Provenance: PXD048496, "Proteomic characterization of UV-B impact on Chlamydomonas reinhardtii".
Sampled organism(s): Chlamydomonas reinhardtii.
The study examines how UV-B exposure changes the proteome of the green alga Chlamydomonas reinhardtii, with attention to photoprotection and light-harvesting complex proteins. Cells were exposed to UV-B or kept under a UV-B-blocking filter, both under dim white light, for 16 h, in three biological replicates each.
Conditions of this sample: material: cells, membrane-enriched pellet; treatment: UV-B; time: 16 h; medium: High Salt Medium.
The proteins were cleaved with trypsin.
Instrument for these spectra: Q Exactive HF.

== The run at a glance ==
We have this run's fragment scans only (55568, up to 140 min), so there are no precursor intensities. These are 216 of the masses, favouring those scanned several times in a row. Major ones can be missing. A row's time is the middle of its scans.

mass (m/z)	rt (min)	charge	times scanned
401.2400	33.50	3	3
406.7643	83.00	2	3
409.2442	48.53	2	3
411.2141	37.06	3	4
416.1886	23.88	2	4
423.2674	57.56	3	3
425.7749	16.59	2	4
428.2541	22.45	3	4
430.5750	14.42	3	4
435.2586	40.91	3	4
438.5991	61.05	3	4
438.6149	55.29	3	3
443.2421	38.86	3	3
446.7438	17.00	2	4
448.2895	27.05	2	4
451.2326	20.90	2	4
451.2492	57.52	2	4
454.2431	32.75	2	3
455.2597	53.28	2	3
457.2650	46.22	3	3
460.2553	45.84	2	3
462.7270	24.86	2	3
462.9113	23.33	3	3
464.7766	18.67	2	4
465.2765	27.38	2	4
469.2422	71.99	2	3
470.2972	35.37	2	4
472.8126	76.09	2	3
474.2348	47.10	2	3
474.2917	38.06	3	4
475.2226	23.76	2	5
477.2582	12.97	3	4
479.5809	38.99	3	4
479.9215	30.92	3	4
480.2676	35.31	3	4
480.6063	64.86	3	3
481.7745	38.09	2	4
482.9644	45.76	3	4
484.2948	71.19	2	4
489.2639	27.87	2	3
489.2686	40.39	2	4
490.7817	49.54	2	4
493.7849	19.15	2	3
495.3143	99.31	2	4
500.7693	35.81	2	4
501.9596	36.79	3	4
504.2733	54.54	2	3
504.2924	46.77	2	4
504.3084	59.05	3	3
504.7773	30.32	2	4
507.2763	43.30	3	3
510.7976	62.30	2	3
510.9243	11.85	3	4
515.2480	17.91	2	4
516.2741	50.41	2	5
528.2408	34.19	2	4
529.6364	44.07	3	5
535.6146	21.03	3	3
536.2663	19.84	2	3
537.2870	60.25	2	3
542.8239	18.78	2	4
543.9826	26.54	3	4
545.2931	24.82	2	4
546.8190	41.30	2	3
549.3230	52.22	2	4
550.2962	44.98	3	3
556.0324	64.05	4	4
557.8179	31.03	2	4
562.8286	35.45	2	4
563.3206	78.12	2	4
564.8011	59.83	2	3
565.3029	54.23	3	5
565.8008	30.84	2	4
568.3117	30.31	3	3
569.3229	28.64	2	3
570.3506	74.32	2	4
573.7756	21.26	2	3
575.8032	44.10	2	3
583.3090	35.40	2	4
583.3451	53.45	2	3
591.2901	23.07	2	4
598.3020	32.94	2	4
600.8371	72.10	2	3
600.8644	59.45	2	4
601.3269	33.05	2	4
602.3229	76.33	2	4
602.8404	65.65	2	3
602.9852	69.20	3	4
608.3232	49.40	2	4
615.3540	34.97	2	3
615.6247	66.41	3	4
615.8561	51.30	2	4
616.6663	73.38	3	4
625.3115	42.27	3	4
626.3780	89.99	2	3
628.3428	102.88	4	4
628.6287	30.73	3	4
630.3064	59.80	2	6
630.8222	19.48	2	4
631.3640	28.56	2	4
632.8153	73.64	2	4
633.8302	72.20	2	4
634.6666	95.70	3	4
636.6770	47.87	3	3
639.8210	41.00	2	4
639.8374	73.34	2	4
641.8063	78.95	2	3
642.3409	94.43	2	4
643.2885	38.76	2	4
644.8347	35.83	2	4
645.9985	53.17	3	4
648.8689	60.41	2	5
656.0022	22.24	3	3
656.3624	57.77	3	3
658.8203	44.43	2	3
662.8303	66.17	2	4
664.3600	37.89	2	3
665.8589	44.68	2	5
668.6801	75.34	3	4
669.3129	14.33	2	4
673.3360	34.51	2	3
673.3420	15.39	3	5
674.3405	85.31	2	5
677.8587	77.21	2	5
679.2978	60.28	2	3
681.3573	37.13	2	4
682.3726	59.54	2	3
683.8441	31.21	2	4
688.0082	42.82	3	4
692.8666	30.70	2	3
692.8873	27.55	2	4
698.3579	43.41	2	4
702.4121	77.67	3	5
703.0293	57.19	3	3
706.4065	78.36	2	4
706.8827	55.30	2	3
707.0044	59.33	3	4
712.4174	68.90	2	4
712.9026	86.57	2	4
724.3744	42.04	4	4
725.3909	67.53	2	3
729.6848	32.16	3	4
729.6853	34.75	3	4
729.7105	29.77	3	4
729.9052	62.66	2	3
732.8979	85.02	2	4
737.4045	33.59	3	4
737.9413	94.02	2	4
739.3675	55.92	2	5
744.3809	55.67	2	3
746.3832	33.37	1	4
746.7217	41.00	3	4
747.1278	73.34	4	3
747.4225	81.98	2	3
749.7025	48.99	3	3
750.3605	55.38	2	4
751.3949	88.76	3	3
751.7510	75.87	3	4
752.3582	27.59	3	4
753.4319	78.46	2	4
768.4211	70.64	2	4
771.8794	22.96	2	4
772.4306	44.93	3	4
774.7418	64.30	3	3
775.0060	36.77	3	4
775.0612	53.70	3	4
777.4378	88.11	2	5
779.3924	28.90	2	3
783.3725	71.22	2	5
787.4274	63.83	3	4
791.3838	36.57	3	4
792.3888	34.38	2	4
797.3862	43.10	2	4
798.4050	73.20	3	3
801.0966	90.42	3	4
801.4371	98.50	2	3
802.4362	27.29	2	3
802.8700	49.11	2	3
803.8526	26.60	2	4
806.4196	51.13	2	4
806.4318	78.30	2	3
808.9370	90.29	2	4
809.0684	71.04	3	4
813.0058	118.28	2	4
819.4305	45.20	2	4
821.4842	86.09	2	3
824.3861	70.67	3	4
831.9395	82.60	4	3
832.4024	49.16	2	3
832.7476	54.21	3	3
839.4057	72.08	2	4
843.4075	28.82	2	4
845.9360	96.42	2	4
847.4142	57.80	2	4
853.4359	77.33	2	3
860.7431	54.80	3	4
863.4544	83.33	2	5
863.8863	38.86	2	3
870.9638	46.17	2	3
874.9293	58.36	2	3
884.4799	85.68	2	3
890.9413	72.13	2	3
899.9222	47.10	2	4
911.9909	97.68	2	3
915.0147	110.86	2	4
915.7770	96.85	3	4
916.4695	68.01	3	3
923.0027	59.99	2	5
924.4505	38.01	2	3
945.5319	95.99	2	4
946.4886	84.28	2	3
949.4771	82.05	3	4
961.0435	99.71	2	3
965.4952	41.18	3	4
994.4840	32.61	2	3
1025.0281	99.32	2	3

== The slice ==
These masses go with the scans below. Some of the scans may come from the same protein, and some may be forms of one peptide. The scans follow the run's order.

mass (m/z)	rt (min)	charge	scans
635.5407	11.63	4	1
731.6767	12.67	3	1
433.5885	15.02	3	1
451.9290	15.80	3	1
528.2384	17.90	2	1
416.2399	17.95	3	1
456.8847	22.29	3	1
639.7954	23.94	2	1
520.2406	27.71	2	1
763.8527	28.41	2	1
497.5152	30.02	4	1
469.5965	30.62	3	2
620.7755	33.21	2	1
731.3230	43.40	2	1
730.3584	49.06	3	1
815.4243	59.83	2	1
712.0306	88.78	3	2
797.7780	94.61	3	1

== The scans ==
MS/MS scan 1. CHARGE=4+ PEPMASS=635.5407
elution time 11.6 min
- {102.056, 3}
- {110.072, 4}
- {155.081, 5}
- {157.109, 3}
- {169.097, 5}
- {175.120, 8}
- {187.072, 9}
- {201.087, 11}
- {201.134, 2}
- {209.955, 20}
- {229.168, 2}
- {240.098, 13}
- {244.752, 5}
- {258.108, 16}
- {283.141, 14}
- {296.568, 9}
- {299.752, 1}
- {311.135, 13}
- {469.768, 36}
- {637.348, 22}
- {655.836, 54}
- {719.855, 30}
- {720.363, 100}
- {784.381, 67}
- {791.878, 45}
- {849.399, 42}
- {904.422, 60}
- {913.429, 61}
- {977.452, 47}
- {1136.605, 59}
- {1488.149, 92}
Candidate: EGAAEGAEGAEEGAAGEDGARPPRER
Estimated confidence: highly likely
Peak labels: a1 = 102.056, y1-18 = 157.109, y1 = 175.120, b2 = 187.072, int. AE = 201.087, b3-18 = 240.098, b3 = 258.108, b4-18 = 311.135, y8^2+ = 469.768, y5-17 = 637.348, y12^2+ = 655.836, y14^2+ = 719.855, y15^2+ = 784.381, y18-17^2+ = 904.422, y19^2+ = 977.452

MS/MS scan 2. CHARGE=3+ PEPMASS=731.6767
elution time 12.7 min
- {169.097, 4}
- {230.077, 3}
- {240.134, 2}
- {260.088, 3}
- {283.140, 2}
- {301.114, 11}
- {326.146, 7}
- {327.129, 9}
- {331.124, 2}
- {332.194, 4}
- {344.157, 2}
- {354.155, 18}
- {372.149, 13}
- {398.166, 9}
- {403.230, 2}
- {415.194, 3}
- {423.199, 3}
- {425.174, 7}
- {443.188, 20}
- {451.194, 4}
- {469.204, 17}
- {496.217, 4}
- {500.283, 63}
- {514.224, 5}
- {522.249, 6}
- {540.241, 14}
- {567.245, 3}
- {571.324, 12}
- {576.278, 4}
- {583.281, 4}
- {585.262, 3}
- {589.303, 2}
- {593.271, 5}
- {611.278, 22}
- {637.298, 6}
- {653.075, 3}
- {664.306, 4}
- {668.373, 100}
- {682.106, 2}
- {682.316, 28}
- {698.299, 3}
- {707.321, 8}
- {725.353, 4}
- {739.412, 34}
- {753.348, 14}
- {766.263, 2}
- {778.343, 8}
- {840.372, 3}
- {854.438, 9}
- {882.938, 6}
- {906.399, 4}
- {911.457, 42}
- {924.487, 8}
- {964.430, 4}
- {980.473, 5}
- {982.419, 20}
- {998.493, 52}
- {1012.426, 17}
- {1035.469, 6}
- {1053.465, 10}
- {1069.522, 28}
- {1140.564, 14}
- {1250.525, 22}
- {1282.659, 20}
Candidate: GGDAAAPAAGGDAAAASGDAPAPAGGAK
Estimated confidence: almost certain
Peak labels: int. AP = 169.097, b3 = 230.077, int. AAP = 240.134, int. SGD = 260.088, int. PAGG = 283.140, b4 = 301.114, int. ASGD = 331.124, y4 = 332.194, a5 = 344.157, b5 = 372.149, y5 = 403.230, a6 = 415.194, b6-18 = 425.174, b6 = 443.188, int. PAAGGD = 469.204, y6 = 500.283, b7 = 540.241, y7 = 571.324, a8 = 583.281, b8-18 = 593.271, b8 = 611.278, b9-18 = 664.306, y8 = 668.373, b9 = 682.316, y9 = 739.412, b11-18 = 778.343, y10 = 854.438, y11 = 911.457, y12-18 = 980.473, b13 = 982.419, y12 = 998.493, b14 = 1053.465, y13 = 1069.522, y14 = 1140.564

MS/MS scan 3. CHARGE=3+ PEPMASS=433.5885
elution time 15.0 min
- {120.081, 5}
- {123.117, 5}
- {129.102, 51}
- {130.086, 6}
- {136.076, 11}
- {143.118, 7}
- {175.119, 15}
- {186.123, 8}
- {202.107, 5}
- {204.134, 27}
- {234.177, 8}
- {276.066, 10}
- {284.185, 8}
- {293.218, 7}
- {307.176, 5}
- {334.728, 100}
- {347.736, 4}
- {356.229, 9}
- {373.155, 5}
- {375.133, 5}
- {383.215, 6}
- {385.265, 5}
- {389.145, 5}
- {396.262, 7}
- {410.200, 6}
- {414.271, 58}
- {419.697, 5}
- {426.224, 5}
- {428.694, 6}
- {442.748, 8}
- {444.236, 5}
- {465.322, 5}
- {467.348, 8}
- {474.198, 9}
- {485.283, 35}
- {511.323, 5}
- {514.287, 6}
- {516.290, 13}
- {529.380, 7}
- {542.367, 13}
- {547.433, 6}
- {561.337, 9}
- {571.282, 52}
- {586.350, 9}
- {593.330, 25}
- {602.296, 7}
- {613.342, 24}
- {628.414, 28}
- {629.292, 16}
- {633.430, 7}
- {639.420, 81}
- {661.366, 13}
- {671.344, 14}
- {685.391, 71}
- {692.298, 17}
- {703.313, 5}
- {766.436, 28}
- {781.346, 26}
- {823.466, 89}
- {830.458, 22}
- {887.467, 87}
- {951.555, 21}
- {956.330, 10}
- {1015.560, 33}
Candidate: IGLKGPM(ox)ATPIGK
Estimated confidence: almost certain
Peak labels: y1-18 = 129.102, y1-17 = 130.086, a2 = 143.118, y2-18 = 186.123, y2 = 204.134, int. GLKG = 356.229, int. GPM(ox)A = 373.155, y4-18 = 396.262, y4 = 414.271, y9^2+ = 444.236, y6 = 586.350, y9-64 = 823.466, y9 = 887.467, y10 = 1015.560

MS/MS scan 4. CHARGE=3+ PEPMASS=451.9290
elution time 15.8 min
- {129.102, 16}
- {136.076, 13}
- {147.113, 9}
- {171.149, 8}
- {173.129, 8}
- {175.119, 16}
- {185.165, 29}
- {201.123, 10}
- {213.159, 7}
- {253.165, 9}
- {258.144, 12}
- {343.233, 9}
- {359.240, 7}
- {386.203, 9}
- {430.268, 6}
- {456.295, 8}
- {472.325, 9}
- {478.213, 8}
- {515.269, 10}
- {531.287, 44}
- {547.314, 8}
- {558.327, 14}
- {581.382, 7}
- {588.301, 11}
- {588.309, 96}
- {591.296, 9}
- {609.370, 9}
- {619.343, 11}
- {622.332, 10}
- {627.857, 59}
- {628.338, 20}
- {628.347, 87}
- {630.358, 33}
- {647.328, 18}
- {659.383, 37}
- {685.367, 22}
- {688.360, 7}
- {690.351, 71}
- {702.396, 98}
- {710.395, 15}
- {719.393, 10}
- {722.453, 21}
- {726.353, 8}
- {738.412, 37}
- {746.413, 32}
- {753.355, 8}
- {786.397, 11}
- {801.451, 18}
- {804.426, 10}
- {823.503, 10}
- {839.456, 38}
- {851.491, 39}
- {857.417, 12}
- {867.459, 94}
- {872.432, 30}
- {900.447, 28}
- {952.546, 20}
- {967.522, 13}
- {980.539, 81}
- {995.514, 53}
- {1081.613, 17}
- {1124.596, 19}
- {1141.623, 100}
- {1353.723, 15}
Candidate: VLIRPIEEEQK
Estimated confidence: highly likely
Peak labels: y1-18 = 129.102, y1 = 147.113, a2 = 185.165, b2 = 213.159, y2-17 = 258.144, y3-18 = 386.203, y10-17^2+ = 619.343, y10^2+ = 627.857, y7 = 872.432, y9-17 = 1124.596, y9 = 1141.623

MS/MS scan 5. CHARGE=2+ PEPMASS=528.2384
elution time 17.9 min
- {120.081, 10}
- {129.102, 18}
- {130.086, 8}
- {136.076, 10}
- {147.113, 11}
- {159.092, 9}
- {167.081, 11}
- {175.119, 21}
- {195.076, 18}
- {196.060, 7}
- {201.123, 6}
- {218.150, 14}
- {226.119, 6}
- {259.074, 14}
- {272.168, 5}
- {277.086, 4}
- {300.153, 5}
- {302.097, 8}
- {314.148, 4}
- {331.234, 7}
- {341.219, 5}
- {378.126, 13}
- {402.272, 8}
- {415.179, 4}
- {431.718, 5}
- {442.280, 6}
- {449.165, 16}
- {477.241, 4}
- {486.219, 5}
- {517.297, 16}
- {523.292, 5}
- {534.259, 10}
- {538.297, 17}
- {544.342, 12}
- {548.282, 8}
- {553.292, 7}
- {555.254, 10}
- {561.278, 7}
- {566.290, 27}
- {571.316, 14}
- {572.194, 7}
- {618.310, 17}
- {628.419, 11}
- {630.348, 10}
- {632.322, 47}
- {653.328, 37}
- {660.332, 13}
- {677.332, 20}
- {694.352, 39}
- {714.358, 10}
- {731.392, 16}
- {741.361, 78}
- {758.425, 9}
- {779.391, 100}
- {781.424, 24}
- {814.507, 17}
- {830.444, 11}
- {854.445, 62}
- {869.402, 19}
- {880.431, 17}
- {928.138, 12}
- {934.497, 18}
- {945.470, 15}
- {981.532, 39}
Candidate: EM(ox)FDDALAK
Estimated confidence: almost certain
Peak labels: Imm-F = 120.081, y1-18 = 129.102, y1-17 = 130.086, y1 = 147.113, y2-17 = 201.123, y2 = 218.150, b2-18 = 259.074, b2 = 277.086, int. DAL = 300.153, int. DDA = 302.097, y3 = 331.234, int. FDD = 378.126, y4 = 402.272, int. DDAL = 415.179, int. FDDA = 449.165, y5 = 517.297, y6 = 632.322, y7 = 779.391

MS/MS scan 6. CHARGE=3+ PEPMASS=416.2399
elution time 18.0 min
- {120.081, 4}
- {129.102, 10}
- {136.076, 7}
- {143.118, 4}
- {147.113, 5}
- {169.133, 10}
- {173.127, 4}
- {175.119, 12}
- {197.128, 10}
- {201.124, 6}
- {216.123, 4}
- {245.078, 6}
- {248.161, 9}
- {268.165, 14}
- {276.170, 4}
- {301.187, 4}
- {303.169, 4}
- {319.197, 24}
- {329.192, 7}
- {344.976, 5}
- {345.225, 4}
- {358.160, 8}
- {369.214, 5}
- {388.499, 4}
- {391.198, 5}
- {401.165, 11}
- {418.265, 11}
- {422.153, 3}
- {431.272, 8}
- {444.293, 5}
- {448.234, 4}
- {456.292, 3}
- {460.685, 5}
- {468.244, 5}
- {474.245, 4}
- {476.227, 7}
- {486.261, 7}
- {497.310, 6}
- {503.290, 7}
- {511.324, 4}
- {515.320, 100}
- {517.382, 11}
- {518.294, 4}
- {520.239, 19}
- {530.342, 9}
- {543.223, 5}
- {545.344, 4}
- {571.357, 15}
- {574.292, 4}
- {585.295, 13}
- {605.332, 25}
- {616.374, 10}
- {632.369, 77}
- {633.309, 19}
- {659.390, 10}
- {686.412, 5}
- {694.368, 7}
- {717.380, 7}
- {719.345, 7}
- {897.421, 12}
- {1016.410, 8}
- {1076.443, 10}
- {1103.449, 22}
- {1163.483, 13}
Candidate: FKDEIVPVATK
Estimated confidence: almost certain
Peak labels: Imm-F = 120.081, y1-18 = 129.102, y1 = 147.113, y4-17^2+ = 201.124, y2 = 248.161, int. PVA = 268.165, b2 = 276.170, y3-18 = 301.187, y3 = 319.197, int. DEI = 358.160, int. PVAT = 369.214, b3 = 391.198, y4 = 418.265, y5-18 = 497.310, y5 = 515.320, b4 = 520.239

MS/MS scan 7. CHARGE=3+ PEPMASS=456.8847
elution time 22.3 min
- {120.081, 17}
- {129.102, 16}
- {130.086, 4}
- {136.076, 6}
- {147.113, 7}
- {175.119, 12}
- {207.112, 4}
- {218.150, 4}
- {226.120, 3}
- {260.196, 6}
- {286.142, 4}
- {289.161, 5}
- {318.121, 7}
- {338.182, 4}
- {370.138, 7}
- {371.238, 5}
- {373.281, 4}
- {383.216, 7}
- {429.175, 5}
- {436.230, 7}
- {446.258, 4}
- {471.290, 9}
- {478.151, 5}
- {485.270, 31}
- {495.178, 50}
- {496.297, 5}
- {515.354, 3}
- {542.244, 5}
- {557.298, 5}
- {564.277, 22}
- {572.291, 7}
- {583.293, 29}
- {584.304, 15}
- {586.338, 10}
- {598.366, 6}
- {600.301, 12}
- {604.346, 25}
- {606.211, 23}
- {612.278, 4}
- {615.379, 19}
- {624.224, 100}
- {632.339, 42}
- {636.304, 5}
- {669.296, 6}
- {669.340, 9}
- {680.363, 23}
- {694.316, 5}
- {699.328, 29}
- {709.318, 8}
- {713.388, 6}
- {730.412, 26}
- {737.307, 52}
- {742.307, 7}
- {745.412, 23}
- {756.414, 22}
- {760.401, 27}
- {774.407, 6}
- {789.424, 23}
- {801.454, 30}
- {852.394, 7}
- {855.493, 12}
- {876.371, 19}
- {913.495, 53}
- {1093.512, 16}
Candidate: KADGLFLEC(cam)C(cam)R
Estimated confidence: almost certain
Peak labels: Imm-F = 120.081, y1 = 175.119, int. DGL = 286.142, y2-17 = 318.121, y3-17 = 478.151, b5 = 485.270, y3 = 495.178, a6 = 604.346, y4-18 = 606.211, y4 = 624.224, b6 = 632.339, y5 = 737.307

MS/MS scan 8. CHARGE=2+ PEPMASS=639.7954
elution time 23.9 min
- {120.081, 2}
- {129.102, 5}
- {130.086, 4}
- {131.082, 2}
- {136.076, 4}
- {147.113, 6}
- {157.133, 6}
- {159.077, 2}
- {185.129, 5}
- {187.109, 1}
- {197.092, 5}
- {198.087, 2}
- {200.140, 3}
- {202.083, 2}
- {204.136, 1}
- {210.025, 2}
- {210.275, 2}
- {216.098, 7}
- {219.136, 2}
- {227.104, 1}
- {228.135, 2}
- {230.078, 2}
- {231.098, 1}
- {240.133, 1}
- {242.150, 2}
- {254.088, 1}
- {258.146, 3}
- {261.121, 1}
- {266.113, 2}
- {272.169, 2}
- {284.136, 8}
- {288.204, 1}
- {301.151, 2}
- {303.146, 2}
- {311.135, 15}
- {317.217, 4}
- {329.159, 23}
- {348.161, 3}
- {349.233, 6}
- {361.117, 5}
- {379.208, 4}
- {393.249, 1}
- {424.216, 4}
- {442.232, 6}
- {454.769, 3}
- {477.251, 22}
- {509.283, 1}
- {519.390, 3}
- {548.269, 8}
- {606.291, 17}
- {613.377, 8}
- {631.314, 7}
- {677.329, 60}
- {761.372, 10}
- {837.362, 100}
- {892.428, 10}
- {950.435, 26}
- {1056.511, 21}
Candidate: (ac)-ATNLC(cam)AEC(cam)GIK
Estimated confidence: almost certain
Peak labels: y1-18 = 129.102, y1-17 = 130.086, y1 = 147.113, a2 = 187.109, b2-18 = 197.092, int. TN-18 = 198.087, int. NL-28 = 200.140, int. TN = 216.098, int. NL = 228.135, a3 = 301.151, b3-18 = 311.135, y3 = 317.217, int. C(cam)AE = 361.117, b4-18 = 424.216, b4 = 442.232, y4 = 477.251, y5 = 606.291, y6 = 677.329, y7 = 837.362, y8 = 950.435

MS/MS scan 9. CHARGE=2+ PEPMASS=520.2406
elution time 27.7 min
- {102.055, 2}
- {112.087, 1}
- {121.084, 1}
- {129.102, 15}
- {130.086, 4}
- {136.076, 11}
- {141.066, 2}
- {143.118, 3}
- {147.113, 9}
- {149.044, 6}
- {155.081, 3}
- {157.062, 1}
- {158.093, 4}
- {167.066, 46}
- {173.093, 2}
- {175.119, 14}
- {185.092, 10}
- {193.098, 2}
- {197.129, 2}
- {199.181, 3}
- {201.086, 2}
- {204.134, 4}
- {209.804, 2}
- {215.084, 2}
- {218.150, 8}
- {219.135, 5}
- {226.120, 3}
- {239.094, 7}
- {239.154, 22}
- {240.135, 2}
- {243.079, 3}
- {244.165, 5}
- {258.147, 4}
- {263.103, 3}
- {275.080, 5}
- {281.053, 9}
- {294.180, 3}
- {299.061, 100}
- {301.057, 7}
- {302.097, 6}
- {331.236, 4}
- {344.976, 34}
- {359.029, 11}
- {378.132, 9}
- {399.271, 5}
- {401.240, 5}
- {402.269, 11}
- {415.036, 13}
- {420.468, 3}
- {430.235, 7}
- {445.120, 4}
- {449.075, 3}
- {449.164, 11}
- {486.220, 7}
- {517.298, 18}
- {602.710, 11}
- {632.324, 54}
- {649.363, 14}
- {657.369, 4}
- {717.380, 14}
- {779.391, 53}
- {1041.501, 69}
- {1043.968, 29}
Against scan 5, the neutral mass is about 16.00 Da lighter. The peaks in common include scan 5's y1, y2, y3, y4, y5, y6 and y7.
Candidate: EMFDDALAK
Estimated confidence: almost certain
Peak labels: a1 = 102.055, y1-18 = 129.102, y1-17 = 130.086, y1 = 147.113, y2 = 218.150, b2-18 = 243.079, int. DDA = 302.097, y3 = 331.236, int. FDD = 378.132, y4 = 402.269, int. FDDA = 449.164, y5 = 517.298, y6 = 632.324, y7 = 779.391

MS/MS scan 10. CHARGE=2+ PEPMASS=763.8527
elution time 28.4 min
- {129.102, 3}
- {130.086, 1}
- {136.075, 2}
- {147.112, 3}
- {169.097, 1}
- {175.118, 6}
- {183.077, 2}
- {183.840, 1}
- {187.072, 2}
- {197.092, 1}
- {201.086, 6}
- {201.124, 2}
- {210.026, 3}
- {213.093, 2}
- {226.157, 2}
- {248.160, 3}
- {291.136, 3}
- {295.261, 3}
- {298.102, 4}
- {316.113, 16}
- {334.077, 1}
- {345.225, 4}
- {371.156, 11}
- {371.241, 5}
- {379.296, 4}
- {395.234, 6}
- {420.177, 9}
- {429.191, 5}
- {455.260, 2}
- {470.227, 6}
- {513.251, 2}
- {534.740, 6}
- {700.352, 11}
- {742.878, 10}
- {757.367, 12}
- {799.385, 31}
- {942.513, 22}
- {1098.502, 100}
Candidate: (fo)-TADLGGNATTSDFTK
Estimated confidence: highly likely
Peak labels: y1-18 = 129.102, y1-17 = 130.086, y1 = 147.112, b2-18 = 183.077, int. AD = 187.072, b2 = 201.086, y2 = 248.160, b3-18 = 298.102, b3 = 316.113, y7 = 799.385, y11 = 1098.502

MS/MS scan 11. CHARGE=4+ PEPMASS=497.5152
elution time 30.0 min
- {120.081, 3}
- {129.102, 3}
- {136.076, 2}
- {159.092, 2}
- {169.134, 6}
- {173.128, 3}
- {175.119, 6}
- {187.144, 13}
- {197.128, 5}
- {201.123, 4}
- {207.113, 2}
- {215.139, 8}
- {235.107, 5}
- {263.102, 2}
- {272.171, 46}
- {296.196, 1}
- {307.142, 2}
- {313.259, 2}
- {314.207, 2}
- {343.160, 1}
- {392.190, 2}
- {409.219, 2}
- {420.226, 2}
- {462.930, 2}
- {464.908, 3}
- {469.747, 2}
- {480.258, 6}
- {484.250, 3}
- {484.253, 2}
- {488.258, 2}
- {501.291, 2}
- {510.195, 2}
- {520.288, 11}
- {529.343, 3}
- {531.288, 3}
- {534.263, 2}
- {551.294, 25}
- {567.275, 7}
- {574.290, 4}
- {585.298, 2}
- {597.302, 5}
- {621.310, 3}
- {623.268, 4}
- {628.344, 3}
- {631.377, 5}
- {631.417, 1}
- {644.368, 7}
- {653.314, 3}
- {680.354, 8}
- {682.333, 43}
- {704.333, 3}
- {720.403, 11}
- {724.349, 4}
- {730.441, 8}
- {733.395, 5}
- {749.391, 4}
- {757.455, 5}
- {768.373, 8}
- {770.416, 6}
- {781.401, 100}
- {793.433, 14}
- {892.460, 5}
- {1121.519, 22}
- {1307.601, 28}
Candidate: IPVVWDEQHIGKTPDPR
Estimated confidence: highly likely
Peak labels: Imm-W = 159.092, y1 = 175.119, y2 = 272.171, y4 = 484.253, y5 = 585.298, y7 = 770.416

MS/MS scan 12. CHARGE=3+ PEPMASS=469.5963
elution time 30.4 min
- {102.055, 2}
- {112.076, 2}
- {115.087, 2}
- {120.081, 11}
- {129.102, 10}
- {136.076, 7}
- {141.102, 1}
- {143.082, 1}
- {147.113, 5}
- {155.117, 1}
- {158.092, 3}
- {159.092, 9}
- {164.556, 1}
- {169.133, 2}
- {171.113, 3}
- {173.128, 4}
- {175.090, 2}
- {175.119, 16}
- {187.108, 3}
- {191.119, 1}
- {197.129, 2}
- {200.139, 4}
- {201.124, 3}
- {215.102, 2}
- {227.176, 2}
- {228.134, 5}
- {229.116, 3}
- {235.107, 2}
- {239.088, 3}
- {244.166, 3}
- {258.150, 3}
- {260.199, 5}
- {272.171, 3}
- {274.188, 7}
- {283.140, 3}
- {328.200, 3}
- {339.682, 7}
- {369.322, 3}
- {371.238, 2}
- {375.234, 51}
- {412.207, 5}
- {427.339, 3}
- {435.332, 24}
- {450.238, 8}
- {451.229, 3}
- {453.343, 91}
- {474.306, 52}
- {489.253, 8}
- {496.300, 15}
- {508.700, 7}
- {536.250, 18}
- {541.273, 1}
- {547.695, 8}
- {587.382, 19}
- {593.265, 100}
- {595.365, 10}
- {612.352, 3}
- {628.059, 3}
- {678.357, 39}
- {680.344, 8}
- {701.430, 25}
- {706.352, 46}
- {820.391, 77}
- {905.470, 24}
Candidate: TRYDGINLVTVR
Estimated confidence: almost certain
Peak labels: Imm-Y = 136.076, y1-17 = 158.092, int. GI = 171.113, int. VT-28 = 173.128, y1 = 175.119, int. IN-28 = 200.139, int. VT = 201.124, int. IN = 228.134, y2 = 274.188, y3 = 375.234, y4 = 474.306, b4 = 536.250, y5 = 587.382, b5 = 593.265, a6 = 678.357, y6 = 701.430, b6 = 706.352, b7 = 820.391

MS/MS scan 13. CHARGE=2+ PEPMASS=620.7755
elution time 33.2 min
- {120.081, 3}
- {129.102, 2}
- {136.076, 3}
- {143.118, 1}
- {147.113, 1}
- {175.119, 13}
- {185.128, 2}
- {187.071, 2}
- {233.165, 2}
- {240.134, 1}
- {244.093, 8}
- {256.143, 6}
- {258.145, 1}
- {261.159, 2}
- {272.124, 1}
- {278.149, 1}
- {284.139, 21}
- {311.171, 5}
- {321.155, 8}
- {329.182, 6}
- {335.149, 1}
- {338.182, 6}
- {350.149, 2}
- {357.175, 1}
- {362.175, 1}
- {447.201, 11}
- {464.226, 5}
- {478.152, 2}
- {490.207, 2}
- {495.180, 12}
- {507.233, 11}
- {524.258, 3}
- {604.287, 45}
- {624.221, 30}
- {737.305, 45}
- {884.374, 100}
Against scan 7, this peptide measures about 128.10 Da lighter. The peaks in common include that scan's y1, y3, y4 and y5. Moved by the same mass: that scan's b5 to 357.175 (b4 here).
Candidate: ADGLFLEC(cam)C(cam)R
Estimated confidence: almost certain
Peak labels: Imm-F = 120.081, y1 = 175.119, b2 = 187.071, int. LF-28 = 233.165, b3 = 244.093, int. LF = 261.159, a4 = 329.182, y2 = 335.149, b4 = 357.175, y3-17 = 478.152, y3 = 495.180, y4 = 624.221, y5 = 737.305, y6 = 884.374

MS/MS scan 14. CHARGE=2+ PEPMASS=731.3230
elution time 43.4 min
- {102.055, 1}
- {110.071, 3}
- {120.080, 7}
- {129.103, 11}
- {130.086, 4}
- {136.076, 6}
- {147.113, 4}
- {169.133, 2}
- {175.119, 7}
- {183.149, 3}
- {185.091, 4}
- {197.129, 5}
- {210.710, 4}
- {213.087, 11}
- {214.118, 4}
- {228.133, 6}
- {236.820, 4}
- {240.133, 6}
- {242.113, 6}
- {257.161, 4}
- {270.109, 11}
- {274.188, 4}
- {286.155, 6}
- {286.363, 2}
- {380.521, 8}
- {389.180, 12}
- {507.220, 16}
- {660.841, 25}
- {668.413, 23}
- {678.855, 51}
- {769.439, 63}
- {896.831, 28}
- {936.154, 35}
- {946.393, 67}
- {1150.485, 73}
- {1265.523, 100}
Candidate: VPDGFFEYC(cam)AEK
Estimated confidence: highly likely
Peak labels: Imm-E = 102.055, Imm-F = 120.080, y1-18 = 129.103, y1-17 = 130.086, Imm-Y = 136.076, y1 = 147.113, a2 = 169.133, int. PD-28 = 185.091, b2 = 197.129, int. PD = 213.087, int. PDG = 270.109, y4 = 507.220, y7 = 946.393, y9 = 1150.485, y10 = 1265.523

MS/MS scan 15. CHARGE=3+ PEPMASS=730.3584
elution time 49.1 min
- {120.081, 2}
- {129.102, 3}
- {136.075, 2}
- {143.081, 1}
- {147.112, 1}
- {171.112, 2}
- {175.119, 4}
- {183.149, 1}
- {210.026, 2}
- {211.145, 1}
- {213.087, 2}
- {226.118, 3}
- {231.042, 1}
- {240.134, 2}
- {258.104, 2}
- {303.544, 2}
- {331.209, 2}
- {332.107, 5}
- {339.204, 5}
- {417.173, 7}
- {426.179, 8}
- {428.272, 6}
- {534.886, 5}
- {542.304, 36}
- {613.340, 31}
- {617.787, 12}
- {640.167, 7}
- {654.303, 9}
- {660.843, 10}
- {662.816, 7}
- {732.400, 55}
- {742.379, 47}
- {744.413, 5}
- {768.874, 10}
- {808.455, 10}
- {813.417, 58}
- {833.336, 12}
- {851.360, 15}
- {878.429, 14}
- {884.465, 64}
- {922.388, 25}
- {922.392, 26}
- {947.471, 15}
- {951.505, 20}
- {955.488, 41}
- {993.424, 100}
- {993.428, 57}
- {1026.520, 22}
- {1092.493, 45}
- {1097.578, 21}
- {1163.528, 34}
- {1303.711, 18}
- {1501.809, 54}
Candidate: (fo)-HPESEATAAAVAAAAAEAPAAGAR
Estimated confidence: about even
Lower-ranked matches: HPESEAT(fo)AAAVAAAAAEAPAAGAR [less likely]; HPES(fo)EATAAAVAAAAAEAPAAGAR [less likely]
Peak labels for the first candidate: int. AA = 143.081, int. AV = 171.112, y1 = 175.119, int. APA = 240.134, b8-18^2+ = 417.173, b8^2+ = 426.179, y6 = 542.304, y7 = 613.340, b13^2+ = 617.787, y16-18^2+ = 660.843, y8 = 742.379, y9 = 813.417, b8-18 = 833.336, b8 = 851.360, y10 = 884.465, b9 = 922.392, y11 = 955.488, b10 = 993.428, y12 = 1026.520, b11 = 1092.493, y13 = 1097.578, b12 = 1163.528

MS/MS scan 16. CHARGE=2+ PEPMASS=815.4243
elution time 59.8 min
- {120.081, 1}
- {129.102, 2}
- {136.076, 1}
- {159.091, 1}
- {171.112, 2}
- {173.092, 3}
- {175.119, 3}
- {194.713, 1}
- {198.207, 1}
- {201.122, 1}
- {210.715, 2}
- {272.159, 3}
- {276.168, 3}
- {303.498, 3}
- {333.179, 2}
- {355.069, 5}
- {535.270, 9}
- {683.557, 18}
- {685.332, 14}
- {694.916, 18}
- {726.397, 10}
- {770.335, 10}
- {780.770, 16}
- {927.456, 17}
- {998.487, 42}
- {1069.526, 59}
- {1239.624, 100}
Candidate: RSGAPTDELAALGITAS
Estimated confidence: more likely than not
Peak labels: int. LG = 171.112, int. TA = 173.092, int. GIT = 272.159, b11^2+ = 535.270, b7 = 685.332, b9 = 927.456, b10 = 998.487, b11 = 1069.526, b13 = 1239.624

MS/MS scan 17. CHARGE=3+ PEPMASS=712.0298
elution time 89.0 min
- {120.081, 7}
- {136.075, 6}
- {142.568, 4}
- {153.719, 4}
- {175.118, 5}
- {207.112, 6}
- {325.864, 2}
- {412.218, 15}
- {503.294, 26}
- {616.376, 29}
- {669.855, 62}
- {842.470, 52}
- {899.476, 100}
Candidate: SFEATLFPGDGIGPEIAASVR
Estimated confidence: highly likely
Peak labels: Imm-F = 120.081, y1 = 175.118, a2 = 207.112, y5 = 503.294, y6 = 616.376, y14^2+ = 669.855, y8 = 842.470

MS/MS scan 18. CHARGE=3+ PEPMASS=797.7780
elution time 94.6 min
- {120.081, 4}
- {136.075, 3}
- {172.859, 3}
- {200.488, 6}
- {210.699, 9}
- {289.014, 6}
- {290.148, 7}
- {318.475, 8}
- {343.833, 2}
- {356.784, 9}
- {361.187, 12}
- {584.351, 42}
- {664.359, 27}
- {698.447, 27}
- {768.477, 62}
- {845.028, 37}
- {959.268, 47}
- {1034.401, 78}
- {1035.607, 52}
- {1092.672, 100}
Candidate: AFAAVGVDPAIMGVGPAVAIPAAVAR
Estimated confidence: about even
Peak labels: Imm-F = 120.081, b3 = 290.148, b4 = 361.187, y6 = 584.351, y8 = 768.477, y12 = 1092.672

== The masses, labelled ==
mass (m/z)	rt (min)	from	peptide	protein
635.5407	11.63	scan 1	EGAAEGAEGAEEGAAGEDGARPPRER	C2H2-type domain-containing protein (A8J2L0)
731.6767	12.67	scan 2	GGDAAAPAAGGDAAAASGDAPAPAGGAK	C2H2-type domain-containing protein (A8J2L0)
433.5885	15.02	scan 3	IGLKGPM(ox)ATPIGK	Isopropylmalate dehydrogenase-like domain-containing protein (A0A2K3E3Z0)
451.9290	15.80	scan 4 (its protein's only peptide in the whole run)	VLIRPIEEEQK	Uncharacterized protein (A8J3C3) (rests on one peptide)
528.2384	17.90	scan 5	EM(ox)FDDALAK	PDZ domain-containing protein (A0A2K3E6S5)
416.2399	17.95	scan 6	FKDEIVPVATK	acetyl-CoA C-acyltransferase (A8J6J6)
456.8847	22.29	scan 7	KADGLFLEC(cam)C(cam)R	Isopropylmalate dehydrogenase-like domain-containing protein (A0A2K3E3Z0)
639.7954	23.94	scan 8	(ac)-ATNLC(cam)AEC(cam)GIK	C2H2-type domain-containing protein (A8J2L0)
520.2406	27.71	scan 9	EMFDDALAK	PDZ domain-containing protein (A0A2K3E6S5)
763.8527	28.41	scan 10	(fo)-TADLGGNATTSDFTK	Isopropylmalate dehydrogenase-like domain-containing protein (A0A2K3E3Z0)
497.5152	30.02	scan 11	IPVVWDEQHIGKTPDPR	Isopropylmalate dehydrogenase-like domain-containing protein (A0A2K3E3Z0)
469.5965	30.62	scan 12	TRYDGINLVTVR	Isopropylmalate dehydrogenase-like domain-containing protein (A0A2K3E3Z0)
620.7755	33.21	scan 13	ADGLFLEC(cam)C(cam)R	Isopropylmalate dehydrogenase-like domain-containing protein (A0A2K3E3Z0)
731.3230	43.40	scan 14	VPDGFFEYC(cam)AEK	GMP synthase [glutamine-hydrolyzing] (Q84UB2)
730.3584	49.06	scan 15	(fo)-HPESEATAAAVAAAAAEAPAAGAR (site uncertain)	C2H2-type domain-containing protein (A8J2L0)
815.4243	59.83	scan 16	RSGAPTDELAALGITAS (uncertain)	C2H2-type domain-containing protein (A8J2L0), if the peptide is right
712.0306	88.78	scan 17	SFEATLFPGDGIGPEIAASVR	Isopropylmalate dehydrogenase-like domain-containing protein (A0A2K3E3Z0)
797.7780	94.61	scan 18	AFAAVGVDPAIMGVGPAVAIPAAVAR (uncertain)	acetyl-CoA C-acyltransferase (A8J6J6), if the peptide is right

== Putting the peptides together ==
- Scans 1, 2, 8 and 15: 4 peptides of C2H2-type domain-containing protein (CHLRE_03g152150v5, A8J2L0). These scans cover residues 2-12, 65-90, 135-158 and 369-396 of its 413 residues. Scan 16 may belong here too.
- Scans 3, 7, 10, 11, 12, 13 and 17: 7 peptides of Isopropylmalate dehydrogenase-like domain-containing protein (CHLRE_02g143250v5, A0A2K3E3Z0). These scans cover residues 9-29, 37-53, 71-83, 113-124, 184-194 and 320-334 of its 341 residues.